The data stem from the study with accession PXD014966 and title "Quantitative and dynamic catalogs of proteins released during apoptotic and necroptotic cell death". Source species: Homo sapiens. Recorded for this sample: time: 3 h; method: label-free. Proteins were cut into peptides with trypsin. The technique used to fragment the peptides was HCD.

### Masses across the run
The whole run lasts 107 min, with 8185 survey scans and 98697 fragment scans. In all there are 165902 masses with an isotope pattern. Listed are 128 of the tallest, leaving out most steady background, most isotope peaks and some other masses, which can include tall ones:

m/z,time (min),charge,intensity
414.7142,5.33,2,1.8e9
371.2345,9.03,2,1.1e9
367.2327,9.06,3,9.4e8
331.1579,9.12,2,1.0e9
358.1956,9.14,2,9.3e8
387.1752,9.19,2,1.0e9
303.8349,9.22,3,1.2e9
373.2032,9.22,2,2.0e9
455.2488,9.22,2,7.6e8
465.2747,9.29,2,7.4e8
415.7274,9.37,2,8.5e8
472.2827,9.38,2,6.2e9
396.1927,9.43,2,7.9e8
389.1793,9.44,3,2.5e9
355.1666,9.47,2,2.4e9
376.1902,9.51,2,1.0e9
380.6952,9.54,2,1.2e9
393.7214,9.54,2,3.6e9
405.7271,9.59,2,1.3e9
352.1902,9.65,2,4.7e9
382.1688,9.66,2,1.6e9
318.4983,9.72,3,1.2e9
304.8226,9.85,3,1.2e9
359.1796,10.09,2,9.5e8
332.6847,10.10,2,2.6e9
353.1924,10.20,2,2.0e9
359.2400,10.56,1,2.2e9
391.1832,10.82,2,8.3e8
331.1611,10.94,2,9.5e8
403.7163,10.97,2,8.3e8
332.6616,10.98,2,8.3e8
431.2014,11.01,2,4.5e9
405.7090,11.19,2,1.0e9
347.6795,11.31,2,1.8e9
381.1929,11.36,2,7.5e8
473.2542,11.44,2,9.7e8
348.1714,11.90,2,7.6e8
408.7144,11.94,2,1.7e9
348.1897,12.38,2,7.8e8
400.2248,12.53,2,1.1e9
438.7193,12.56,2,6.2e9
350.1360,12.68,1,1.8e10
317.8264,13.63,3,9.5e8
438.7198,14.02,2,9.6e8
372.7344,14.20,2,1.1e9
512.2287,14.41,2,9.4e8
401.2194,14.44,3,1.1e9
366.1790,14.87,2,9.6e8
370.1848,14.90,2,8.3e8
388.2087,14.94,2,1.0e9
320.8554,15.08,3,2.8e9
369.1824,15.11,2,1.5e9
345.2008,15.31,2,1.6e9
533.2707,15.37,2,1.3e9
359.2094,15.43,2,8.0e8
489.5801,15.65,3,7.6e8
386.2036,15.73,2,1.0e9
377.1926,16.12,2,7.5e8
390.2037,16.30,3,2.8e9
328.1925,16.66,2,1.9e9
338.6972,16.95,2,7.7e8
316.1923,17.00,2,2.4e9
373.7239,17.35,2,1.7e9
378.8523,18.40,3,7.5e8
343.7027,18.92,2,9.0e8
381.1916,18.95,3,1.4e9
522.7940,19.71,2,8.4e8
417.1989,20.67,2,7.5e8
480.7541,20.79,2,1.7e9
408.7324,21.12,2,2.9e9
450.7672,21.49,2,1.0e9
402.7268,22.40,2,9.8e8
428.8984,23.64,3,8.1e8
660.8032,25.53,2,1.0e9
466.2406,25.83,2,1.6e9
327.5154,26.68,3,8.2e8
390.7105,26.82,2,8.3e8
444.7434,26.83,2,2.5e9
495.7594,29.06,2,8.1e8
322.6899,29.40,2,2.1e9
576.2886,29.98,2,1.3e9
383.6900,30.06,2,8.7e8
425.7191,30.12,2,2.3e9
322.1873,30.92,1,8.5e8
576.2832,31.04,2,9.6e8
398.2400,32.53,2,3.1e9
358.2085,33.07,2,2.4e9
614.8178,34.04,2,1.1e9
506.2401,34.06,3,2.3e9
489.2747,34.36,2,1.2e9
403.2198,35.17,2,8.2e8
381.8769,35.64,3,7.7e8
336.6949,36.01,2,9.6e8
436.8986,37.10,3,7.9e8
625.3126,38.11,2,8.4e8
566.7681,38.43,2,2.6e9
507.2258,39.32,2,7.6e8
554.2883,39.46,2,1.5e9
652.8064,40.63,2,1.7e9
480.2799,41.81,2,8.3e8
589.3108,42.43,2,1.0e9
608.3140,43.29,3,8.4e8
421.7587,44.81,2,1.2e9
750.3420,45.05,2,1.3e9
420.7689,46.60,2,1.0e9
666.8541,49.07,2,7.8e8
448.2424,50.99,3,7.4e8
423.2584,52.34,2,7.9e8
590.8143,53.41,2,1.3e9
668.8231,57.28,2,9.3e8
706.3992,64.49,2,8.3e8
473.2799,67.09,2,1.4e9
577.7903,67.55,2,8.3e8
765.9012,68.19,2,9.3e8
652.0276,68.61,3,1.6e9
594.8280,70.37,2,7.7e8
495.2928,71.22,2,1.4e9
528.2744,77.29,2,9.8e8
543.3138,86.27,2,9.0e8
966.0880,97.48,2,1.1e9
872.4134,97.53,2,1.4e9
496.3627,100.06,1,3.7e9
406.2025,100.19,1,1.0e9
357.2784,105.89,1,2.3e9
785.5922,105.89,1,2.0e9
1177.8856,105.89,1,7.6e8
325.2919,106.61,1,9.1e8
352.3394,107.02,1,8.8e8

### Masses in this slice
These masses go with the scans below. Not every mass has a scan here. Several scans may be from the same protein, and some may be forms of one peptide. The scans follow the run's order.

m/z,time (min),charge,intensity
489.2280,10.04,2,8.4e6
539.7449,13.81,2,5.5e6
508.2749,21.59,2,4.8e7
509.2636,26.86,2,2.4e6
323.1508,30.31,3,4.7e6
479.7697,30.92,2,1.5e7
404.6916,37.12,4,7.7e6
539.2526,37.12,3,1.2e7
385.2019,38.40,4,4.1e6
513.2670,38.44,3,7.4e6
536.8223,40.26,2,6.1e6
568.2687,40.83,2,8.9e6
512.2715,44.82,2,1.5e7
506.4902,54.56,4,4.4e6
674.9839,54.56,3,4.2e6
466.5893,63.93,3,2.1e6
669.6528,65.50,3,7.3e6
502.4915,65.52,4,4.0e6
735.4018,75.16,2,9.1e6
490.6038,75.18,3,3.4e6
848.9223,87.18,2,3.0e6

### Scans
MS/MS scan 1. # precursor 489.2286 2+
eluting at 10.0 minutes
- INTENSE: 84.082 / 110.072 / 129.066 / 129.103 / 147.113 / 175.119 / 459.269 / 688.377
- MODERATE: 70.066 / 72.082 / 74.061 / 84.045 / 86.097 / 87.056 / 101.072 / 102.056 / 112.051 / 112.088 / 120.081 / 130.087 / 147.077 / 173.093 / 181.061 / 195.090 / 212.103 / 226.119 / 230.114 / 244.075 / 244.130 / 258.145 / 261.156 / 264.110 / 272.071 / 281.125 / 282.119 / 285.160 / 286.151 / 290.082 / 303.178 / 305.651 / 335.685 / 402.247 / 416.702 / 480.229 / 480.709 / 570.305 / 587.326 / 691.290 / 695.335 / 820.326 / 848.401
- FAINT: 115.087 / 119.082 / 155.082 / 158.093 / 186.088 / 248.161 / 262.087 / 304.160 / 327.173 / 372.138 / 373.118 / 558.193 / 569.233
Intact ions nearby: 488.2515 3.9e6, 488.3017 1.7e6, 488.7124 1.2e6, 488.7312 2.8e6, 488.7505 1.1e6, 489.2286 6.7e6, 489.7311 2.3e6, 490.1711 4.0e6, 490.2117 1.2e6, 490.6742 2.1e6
Peak labels:
72.08	immonium V
74.06	immonium T
84.05	immonium E-18
101.07	immonium Q
102.06	a1
112.09	immonium R-17
158.09	y1-17
175.12	y1
262.09	a2
272.07	b2-18
286.15	y2-17
290.08	b2
303.18	y2
335.69	y6-18^2+
373.12	b3-18
402.25	y3
459.27	y4
558.19	b5-18
570.31	y5-17
587.33	y5
688.38	y6
848.40	y7
Best match: EC[Carbamidomethyl]TQGVQR
Certainty: very strong
Alternatives: none

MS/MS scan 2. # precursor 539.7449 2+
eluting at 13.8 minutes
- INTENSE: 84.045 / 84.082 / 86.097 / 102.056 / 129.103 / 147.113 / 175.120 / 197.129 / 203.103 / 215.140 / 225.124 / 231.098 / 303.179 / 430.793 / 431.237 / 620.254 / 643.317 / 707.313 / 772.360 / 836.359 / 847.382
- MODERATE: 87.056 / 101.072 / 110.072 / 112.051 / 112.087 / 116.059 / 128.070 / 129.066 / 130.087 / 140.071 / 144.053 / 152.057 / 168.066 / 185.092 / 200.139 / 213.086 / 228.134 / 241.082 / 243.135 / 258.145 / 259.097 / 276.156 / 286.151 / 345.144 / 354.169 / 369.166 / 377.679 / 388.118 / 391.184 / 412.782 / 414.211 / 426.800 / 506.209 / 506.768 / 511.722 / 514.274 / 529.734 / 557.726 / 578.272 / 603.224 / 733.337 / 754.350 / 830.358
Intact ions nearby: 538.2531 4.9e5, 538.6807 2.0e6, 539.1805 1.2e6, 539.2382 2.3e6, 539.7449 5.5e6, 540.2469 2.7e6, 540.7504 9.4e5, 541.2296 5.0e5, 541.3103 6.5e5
Peak labels:
84.05	immonium E-18
86.10	immonium L/I
101.07	immonium Q
102.06	a1
112.09	immonium R-17
175.12	y1
215.14	a2
225.12	b2-18
243.14	b2
286.15	y2-17
303.18	y2
354.17	b3-18
414.21	y3-17
431.24	y3
514.27	y4-64
578.27	y4
643.32	y5-64
707.31	y5
772.36	y6-64
836.36	y6
Best match: ELEEM[Oxidation]QQR
Certainty: very strong
Alternatives: none
Probable co-eluting peptide: TENLNDDEK (2+), giving y1 147.11, b2 231.10, y2 276.16, b3 345.14, y3 391.18, y4 506.21, y5 620.25, y6 733.34, y7 847.38

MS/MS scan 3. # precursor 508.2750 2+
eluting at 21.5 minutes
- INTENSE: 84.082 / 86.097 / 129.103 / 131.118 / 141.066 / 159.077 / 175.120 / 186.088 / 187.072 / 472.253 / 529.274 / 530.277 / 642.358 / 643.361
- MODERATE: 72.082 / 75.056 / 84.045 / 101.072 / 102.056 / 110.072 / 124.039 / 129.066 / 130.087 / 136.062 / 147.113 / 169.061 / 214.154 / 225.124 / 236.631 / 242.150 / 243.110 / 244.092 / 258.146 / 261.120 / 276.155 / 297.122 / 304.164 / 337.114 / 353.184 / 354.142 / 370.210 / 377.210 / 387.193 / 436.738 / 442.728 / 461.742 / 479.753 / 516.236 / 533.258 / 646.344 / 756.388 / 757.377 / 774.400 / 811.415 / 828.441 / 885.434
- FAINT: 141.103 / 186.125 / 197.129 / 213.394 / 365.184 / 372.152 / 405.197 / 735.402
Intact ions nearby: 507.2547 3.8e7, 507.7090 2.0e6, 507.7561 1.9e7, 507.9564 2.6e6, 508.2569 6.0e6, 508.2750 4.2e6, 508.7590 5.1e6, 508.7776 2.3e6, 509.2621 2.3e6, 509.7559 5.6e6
Peak labels:
84.05	immonium E-18
84.08	immonium K-17
86.10	immonium L/I
101.07	immonium Q
102.06	immonium E
129.10	y1-18
130.09	y1-17
147.11	y1
214.15	a2
225.12	b2-17
242.15	b2
258.15	y2-18
276.16	y2
353.18	b3-17
370.21	b3
405.20	y3
442.73	y7-18^2+
516.24	y4-17
533.26	y4
646.34	y5
756.39	y6-18
757.38	y6-17
774.40	y6
885.43	y7-17
Best match: LQQLQEEK
Certainty: very strong
Alternatives: none

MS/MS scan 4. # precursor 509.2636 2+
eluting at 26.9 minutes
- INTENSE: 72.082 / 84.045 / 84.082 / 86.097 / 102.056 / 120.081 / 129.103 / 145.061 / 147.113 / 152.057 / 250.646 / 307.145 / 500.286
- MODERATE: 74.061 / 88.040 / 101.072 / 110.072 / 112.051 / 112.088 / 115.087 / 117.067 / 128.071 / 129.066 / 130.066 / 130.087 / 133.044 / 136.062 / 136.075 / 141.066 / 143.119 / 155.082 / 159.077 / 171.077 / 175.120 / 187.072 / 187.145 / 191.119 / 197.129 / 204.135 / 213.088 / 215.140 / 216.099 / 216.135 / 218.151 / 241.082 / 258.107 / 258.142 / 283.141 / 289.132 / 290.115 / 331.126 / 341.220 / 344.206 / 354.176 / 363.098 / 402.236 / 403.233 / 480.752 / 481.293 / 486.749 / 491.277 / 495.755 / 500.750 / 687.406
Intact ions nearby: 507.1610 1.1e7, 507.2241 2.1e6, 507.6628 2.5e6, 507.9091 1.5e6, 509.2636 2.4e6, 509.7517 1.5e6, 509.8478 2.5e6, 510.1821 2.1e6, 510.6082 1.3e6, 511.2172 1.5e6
Peak labels:
72.08	immonium V
74.06	immonium T
84.08	immonium K-17
88.04	immonium D
117.07	a2
129.10	y1-18
130.09	y1-17
145.06	b2
147.11	y1
204.14	y2
216.10	b3
331.13	b4
344.21	y7^2+
500.75	prec-17^2+
687.41	y7
Best match: SGADPVTSVGK
Certainty: very strong
Alternatives: none

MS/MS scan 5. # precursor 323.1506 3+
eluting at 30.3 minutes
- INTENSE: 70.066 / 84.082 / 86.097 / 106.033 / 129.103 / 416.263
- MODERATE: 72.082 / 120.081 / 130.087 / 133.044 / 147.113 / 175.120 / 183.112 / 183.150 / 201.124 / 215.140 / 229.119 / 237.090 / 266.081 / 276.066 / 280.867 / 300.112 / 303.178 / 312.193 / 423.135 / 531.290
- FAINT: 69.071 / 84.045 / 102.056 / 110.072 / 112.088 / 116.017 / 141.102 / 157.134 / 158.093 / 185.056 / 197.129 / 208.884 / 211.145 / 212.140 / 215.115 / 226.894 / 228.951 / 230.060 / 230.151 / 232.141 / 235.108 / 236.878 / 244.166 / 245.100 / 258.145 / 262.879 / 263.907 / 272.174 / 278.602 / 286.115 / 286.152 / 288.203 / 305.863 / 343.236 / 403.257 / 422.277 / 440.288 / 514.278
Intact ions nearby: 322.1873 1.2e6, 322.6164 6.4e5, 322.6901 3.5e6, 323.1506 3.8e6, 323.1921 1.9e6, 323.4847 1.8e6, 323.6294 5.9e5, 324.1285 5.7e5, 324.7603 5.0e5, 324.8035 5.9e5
Peak labels:
84.05	immonium E-18
86.10	immonium L/I
102.06	immonium E
112.09	immonium R-17
158.09	y1-17
175.12	y1
288.20	y2
416.26	y3
423.14	b3
Best match: QM[Oxidation]M[Oxidation]EQLR
Certainty: moderate
Alternatives: none

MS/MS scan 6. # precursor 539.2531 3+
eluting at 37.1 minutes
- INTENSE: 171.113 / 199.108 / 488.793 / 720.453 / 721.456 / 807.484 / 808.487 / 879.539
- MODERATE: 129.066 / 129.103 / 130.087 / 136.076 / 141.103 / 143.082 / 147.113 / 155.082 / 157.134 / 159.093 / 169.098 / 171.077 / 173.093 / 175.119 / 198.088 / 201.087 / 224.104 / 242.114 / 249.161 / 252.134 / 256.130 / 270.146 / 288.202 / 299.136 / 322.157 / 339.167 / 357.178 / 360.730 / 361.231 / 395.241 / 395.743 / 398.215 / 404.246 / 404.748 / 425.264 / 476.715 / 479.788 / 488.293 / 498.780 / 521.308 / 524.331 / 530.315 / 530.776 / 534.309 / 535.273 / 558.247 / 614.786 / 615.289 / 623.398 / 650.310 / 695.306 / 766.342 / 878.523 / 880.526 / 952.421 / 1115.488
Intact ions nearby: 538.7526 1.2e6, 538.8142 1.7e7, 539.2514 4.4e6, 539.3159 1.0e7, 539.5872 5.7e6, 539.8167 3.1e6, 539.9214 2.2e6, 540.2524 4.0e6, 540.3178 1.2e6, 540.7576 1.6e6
Peak labels:
129.07	b2
129.10	y1-18
130.09	y1-17
136.08	immonium Y
147.11	y1
159.09	immonium W
198.09	b3-18
299.14	b4-18
398.22	y4
476.72	y8^2+
535.27	y5
558.25	y9^2+
614.79	y10^2+
615.29	y10^2+ iso1
650.31	y11^2+
695.31	y6
766.34	y7
952.42	y8
1115.49	y9
Best match: AGSTALYWAC[Carbamidomethyl]HGGHK
Certainty: very strong
Alternatives: none
Probable co-eluting peptide: TPASPVVHIR (2+), giving y1 175.12, b2 199.11, b3 270.15, y2 288.20, b4 357.18, y3 425.26, y4 524.33, y5 623.40, y6 720.45, y7 807.48, y8 878.52

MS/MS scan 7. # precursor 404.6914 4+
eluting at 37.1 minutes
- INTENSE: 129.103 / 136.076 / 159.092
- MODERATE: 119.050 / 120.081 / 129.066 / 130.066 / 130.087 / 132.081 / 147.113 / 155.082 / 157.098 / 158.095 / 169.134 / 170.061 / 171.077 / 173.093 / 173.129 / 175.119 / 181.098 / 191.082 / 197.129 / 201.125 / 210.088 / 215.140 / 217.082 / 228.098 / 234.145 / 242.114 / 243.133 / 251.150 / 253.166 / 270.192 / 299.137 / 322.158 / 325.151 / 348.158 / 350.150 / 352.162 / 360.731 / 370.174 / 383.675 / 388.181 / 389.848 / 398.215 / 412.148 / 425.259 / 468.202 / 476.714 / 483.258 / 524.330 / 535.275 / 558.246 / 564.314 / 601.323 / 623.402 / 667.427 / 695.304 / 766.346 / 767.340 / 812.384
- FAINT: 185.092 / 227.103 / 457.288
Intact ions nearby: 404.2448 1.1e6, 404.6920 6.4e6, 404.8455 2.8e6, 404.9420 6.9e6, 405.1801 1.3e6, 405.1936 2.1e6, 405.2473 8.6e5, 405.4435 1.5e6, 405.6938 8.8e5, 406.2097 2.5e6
The same neutral mass as scan 6, in a different charge state and at about the same time. The peaks in common include that scan's b2, y1, y4, y5, y6, y7, y8^2+ and y9^2+.
Peak labels:
129.07	b2
129.10	y1-18
130.09	y1-17
136.08	immonium Y
147.11	y1
155.08	int. TA-18
159.09	immonium W
173.09	int. TA
299.14	b4-18
322.16	int. YW-28
348.16	y6^2+
350.15	int. YW
370.17	b5-18
383.68	y7^2+
388.18	b5
398.22	y4
468.20	y8-17^2+
476.71	y8^2+
483.26	b6-18
535.28	y5
558.25	y9^2+
695.30	y6
766.35	y7
Best match: AGSTALYWAC[Carbamidomethyl]HGGHK
Certainty: very strong
Alternatives: none

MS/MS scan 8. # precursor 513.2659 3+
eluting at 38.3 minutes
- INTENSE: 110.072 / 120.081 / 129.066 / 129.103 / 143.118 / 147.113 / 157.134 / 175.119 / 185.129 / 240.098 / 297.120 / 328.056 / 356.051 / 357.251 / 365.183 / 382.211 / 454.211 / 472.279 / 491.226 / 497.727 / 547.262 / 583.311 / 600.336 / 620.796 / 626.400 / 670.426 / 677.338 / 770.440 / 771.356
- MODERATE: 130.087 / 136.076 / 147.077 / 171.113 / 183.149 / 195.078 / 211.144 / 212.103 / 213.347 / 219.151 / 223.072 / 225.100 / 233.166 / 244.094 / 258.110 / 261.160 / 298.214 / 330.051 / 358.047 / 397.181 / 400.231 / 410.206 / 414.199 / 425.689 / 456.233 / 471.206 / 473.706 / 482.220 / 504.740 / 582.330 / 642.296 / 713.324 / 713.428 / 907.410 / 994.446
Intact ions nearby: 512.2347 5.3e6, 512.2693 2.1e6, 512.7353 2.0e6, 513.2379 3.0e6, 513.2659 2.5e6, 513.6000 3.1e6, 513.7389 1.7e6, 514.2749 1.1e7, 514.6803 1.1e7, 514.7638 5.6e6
Peak labels:
110.07	immonium H
120.08	immonium F
157.13	a2
175.12	y1
185.13	b2
240.10	int. AGE-18
258.11	int. AGE
298.21	b3
414.20	y12^3+
454.21	y9^2+
456.23	y4
497.73	y10^2+
547.26	y11^2+
620.80	y12^2+
642.30	y6
677.34	y13^2+
907.41	y9
994.45	y10
Best match: ALIFVSHGAGEHSGR
Certainty: very strong
Alternatives: none

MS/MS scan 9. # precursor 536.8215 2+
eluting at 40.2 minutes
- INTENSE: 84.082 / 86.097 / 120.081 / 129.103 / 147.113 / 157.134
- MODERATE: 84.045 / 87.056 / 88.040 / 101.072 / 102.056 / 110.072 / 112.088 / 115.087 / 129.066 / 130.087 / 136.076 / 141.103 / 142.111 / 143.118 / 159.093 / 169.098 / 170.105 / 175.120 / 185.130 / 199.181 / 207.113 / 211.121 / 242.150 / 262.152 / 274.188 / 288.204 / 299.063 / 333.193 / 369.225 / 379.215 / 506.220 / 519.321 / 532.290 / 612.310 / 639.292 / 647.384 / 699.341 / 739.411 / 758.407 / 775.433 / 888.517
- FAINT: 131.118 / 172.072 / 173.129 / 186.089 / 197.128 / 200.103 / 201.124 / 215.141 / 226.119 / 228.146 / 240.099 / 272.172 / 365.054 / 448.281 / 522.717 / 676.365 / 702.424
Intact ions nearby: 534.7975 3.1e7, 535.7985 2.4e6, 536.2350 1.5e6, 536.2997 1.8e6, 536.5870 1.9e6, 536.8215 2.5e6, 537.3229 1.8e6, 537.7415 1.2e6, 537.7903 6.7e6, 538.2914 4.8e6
Peak labels:
84.05	immonium Q-17
84.08	immonium K-17
86.10	immonium L/I
101.07	immonium Q
129.10	y1-18
130.09	y1-17
147.11	y1
157.13	a2
185.13	b2
379.22	y7-18^2+
448.28	y4
519.32	y5
647.38	y6
758.41	y7-17
775.43	y7
888.52	y8
Best match: ALIQQATTVK
Certainty: very strong
Alternatives: none

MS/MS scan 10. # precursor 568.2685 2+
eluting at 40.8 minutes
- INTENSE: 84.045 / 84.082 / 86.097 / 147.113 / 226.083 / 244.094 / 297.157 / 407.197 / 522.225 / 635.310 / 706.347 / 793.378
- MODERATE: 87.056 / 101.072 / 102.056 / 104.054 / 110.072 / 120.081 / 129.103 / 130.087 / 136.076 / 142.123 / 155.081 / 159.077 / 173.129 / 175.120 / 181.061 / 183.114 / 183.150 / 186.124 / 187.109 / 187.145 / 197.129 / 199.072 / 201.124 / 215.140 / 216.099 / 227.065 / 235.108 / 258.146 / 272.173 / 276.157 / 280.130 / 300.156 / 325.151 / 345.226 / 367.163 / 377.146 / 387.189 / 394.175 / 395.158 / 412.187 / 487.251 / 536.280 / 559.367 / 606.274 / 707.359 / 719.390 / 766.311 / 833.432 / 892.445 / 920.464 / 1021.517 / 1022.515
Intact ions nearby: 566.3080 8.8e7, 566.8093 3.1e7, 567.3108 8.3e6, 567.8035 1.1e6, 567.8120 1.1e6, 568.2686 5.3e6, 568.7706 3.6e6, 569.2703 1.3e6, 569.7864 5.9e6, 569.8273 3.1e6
Peak labels:
84.05	immonium E-18
84.08	immonium K-17
86.10	immonium L/I
87.06	immonium N
102.06	a1
104.05	immonium M
129.10	y1-18
130.09	y1-17
147.11	y1
159.08	int. SA
187.11	int. VS
216.10	a2
226.08	b2-18
227.07	b2-17
244.09	b2
258.15	y2-18
276.16	y2
300.16	int. ALD
325.15	b3-18
387.19	int. SALD
407.20	y3
412.19	b4-18
522.23	y4
635.31	y5
706.35	y6
793.38	y7
892.45	y8
Best match: ENVSALDMEK
Certainty: very strong
Alternatives: none

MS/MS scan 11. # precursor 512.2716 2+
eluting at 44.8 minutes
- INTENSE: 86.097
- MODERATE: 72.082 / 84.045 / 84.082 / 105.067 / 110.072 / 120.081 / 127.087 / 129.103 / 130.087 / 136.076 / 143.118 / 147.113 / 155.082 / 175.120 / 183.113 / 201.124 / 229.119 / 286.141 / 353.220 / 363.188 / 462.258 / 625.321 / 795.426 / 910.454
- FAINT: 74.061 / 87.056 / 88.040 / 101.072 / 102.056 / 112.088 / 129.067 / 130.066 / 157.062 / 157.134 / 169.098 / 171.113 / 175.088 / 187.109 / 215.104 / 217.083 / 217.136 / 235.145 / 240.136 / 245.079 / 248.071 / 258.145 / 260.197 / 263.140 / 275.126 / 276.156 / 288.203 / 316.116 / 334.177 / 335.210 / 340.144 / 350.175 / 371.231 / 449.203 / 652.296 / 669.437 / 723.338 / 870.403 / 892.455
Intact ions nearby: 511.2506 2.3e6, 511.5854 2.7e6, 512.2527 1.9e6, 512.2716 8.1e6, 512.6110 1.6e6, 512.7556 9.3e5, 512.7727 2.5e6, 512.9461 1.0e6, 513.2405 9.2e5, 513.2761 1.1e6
Peak labels:
72.08	immonium V
84.05	immonium E-18
84.08	immonium K-17
86.10	immonium L/I
88.04	immonium D
102.06	immonium E
129.10	y1-18
130.09	y1-17
136.08	immonium Y
143.12	int. GI-28
147.11	y1
169.10	int. VS-18
171.11	int. GI
187.11	int. VS
201.12	a2
217.08	int. SE
229.12	b2
235.15	int. YV-28
258.15	a3
263.14	int. YV
276.16	y2
286.14	b3
334.18	int. GIY
350.18	int. YVS
363.19	y3
449.20	int. DGIY
462.26	y4
625.32	y5
795.43	y7
910.45	y8
Best match: LDGIYVSEK
Certainty: very strong
Alternatives: none

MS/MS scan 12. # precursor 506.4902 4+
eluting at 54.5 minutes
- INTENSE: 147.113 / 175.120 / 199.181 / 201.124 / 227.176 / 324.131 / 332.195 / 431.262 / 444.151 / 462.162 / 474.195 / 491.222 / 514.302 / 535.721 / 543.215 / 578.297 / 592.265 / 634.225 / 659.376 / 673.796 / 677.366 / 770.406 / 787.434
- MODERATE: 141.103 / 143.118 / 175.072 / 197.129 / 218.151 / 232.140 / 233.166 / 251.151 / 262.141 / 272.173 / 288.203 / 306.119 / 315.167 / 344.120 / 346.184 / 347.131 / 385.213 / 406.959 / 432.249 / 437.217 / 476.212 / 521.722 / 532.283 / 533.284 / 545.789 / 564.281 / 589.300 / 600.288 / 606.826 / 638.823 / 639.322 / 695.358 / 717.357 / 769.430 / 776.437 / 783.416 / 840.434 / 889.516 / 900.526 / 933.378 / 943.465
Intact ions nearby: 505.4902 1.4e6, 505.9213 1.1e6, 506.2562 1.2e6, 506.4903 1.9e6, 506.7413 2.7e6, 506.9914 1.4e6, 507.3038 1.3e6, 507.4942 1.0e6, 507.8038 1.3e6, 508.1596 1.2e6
Peak labels:
147.11	y1
201.12	y2-17
218.15	y2
306.12	int. GEH-18
315.17	y3-17
324.13	int. GEH
332.20	y3
431.26	y4
437.22	int. LGEH
474.20	b4
514.30	y5-64
535.72	b9^2+
545.79	y9^2+
578.30	y5
592.27	b10^2+
606.83	y11-64^2+
634.23	b5
638.82	y11^2+
639.32	y11^2+ iso1
673.80	b11^2+
677.37	y6
695.36	y12^2+
776.44	y7-64
840.43	y7
889.52	y8-64
933.38	b8
Best match: DRSDC[Carbamidomethyl]LGEHLYVM[Oxidation]VNAK
Certainty: very strong
Alternatives: none

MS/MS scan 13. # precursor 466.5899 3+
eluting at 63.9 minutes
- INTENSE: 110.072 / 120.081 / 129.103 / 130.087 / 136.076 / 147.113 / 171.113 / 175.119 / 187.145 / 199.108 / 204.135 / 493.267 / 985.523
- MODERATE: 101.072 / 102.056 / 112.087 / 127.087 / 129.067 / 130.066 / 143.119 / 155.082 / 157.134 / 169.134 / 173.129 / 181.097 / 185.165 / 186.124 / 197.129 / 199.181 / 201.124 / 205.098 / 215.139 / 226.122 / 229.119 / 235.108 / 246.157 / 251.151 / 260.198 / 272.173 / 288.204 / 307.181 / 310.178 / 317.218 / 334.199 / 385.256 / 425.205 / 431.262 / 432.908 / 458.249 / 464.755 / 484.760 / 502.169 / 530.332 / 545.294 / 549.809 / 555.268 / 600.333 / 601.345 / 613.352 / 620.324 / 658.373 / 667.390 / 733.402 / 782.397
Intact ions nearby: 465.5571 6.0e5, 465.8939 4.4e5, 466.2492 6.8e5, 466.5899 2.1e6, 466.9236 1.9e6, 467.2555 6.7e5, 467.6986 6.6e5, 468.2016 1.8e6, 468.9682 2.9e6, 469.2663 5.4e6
Peak labels:
110.07	immonium H
120.08	immonium F
129.10	y1-18
130.09	y1-17
147.11	y1
171.11	a2
181.10	b2-18
186.12	y2-18
187.15	int. TL-28
197.13	int. TL-18
199.11	b2
204.14	y2
205.10	int. GF
215.14	int. TL
317.22	y3
334.20	y6^2+
431.26	y4
432.91	y13^3+
464.76	y9^2+
493.27	y10^2+
530.33	y5
549.81	y11^2+
600.33	y12^2+
667.39	y6
985.52	y10
Best match: TPTLGGGFHVNLGK
Certainty: very strong
Alternatives: none

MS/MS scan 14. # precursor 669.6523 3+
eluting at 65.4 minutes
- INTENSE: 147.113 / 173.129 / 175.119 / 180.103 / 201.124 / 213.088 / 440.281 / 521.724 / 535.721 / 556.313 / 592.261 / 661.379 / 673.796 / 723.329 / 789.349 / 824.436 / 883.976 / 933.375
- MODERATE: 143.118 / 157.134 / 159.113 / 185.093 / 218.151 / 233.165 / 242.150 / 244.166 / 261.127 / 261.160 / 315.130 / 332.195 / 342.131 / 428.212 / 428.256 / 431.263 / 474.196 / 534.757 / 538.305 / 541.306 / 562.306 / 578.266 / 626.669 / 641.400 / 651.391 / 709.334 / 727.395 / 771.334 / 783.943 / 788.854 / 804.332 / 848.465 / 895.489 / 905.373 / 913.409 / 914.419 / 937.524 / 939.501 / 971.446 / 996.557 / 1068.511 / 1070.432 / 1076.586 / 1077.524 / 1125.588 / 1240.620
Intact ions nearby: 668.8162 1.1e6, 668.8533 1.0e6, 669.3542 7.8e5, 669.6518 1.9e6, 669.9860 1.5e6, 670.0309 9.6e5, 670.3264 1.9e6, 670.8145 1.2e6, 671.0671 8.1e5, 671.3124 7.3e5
Compared with scan 12, the neutral mass is about 16.00 Da lighter. The peaks in common include scan 12's b8, b9^2+, b10^2+, b11^2+, y1, y2, y3 and y4. Shifted by that mass: scan 12's y5 to 562.31, y6 to 661.38, y7 to 824.44.
Peak labels:
147.11	y1
201.12	y2-17
218.15	y2
332.20	y3
431.26	y4
474.20	b4
535.72	b9^2+
562.31	y5
592.26	b10^2+
661.38	y6
673.80	b11^2+
723.33	b12^2+
788.85	b13^2+
789.35	b13^2+ iso1
804.33	b7
824.44	y7
933.38	b8
937.52	y8
1070.43	b9
Best match: DRSDC[Carbamidomethyl]LGEHLYVMVNAK
Certainty: very strong
Alternatives: none

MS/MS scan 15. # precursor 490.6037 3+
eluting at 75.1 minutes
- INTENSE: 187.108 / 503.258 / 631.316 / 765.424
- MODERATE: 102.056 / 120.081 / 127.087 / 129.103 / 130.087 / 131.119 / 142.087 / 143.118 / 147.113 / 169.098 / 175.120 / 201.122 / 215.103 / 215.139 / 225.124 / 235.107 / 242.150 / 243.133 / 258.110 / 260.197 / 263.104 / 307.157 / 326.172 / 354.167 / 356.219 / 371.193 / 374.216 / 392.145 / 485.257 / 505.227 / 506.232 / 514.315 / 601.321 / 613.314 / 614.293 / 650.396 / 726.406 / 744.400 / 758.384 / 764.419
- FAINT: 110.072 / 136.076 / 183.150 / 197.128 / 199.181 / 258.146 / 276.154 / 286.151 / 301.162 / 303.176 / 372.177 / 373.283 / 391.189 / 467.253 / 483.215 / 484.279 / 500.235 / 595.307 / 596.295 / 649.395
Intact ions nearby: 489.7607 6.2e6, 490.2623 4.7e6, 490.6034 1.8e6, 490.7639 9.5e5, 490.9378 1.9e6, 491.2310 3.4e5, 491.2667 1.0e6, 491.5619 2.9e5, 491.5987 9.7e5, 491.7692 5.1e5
Peak labels:
102.06	immonium E
175.12	y1
225.12	b2-17
242.15	b2
286.15	y2-17
303.18	y2
307.16	y5-18^2+
354.17	b3-17
356.22	int. LEL
371.19	b3
372.18	int. ELE
374.22	y3
467.25	b4-17
484.28	b4
485.26	y8-17^2+
500.24	int. QELE
503.26	y4
595.31	b5-18
596.30	b5-17
613.31	b5
614.29	y5-17
631.32	y5
726.41	b6
744.40	y6
Best match: LQELELLQEAQR
Certainty: very strong
Alternatives: none

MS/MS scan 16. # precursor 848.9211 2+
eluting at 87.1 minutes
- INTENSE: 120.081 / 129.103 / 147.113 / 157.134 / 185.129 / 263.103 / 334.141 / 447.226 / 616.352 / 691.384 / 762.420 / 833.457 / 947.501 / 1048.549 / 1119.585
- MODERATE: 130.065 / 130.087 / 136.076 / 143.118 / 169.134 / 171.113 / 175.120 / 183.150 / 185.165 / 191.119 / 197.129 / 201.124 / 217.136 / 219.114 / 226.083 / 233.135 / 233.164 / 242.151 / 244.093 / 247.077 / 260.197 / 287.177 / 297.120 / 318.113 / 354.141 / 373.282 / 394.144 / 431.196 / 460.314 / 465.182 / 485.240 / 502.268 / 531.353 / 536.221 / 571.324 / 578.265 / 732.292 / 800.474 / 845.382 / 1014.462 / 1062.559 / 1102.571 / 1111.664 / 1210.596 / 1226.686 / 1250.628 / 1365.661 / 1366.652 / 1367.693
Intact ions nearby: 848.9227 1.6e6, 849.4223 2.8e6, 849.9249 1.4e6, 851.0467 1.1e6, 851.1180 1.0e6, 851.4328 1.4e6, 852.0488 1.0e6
Peak labels:
120.08	immonium F
129.10	y1-18
130.09	y1-17
147.11	y1
157.13	a2
185.13	b2
191.12	int. AF-28
201.12	int. SL
219.11	int. AF
247.08	int. DM
260.20	y2
263.10	int. FD
318.11	int. DMA
334.14	int. AFD
373.28	y3
394.14	int. FDM
447.23	b4
460.31	y4
465.18	int. AFDM
531.35	y5
578.27	b5
691.38	y6
762.42	y7
833.46	y8
947.50	y9
1048.55	y10
1119.59	y11
1250.63	y12
1365.66	y13
1366.65	y13 iso1
Best match: LAFDMATNAAC[Carbamidomethyl]ASLLK
Certainty: very strong
Alternatives: none

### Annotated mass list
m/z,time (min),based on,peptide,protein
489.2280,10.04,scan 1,EC[Carbamidomethyl]TQGVQR,EMILIN2
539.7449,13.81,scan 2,ELEEM[Oxidation]QQR,DEF6
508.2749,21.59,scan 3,LQQLQEEK,DEF6
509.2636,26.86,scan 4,SGADPVTSVGK,BRF1
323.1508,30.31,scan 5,QM[Oxidation]M[Oxidation]EQLR (uncertain),"TSGA10, if the peptide is right"
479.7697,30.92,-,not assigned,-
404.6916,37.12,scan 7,AGSTALYWAC[Carbamidomethyl]HGGHK,OSTF1
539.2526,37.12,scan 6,AGSTALYWAC[Carbamidomethyl]HGGHK,OSTF1
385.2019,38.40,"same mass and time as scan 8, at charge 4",ALIFVSHGAGEHSGR,MGLL
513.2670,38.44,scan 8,ALIFVSHGAGEHSGR,MGLL
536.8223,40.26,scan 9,ALIQQATTVK,RPL9
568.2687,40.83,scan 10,ENVSALDMEK,PNN
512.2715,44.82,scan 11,LDGIYVSEK,RPL9
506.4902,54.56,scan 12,DRSDC[Carbamidomethyl]LGEHLYVM[Oxidation]VNAK,CLNS1A
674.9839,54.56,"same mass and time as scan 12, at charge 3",DRSDC[Carbamidomethyl]LGEHLYVM[Oxidation]VNAK,CLNS1A
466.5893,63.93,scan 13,TPTLGGGFHVNLGK,BRF1
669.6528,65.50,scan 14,DRSDC[Carbamidomethyl]LGEHLYVMVNAK,CLNS1A
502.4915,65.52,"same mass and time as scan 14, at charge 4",DRSDC[Carbamidomethyl]LGEHLYVMVNAK,CLNS1A
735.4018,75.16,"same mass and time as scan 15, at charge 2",LQELELLQEAQR,DEF6
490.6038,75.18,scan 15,LQELELLQEAQR,DEF6
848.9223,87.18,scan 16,LAFDMATNAAC[Carbamidomethyl]ASLLK,OSTF1

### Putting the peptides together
- Scans 2, 3 and 15: 3 peptides of Differentially expressed in FDCP 6 homolog (DEF6, Q9H4E7). These scans cover residues 350-357, 361-372 and 430-437 of its 631 residues.
- Scans 4 and 13: 2 peptides of Transcription factor IIIB 90 kDa subunit (BRF1, Q92994). These scans cover residues 66-79 and 580-590 of its 677 residues.
- Scans 6, 7 and 16: 2 peptides of Osteoclast-stimulating factor 1 (OSTF1, Q92882). These scans cover residues 105-119 and 175-190 of its 214 residues.
- Scans 9 and 11: 2 peptides of Large ribosomal subunit protein uL6 (RPL9, P32969). These scans cover residues 159-168 and 176-184 of its 192 residues.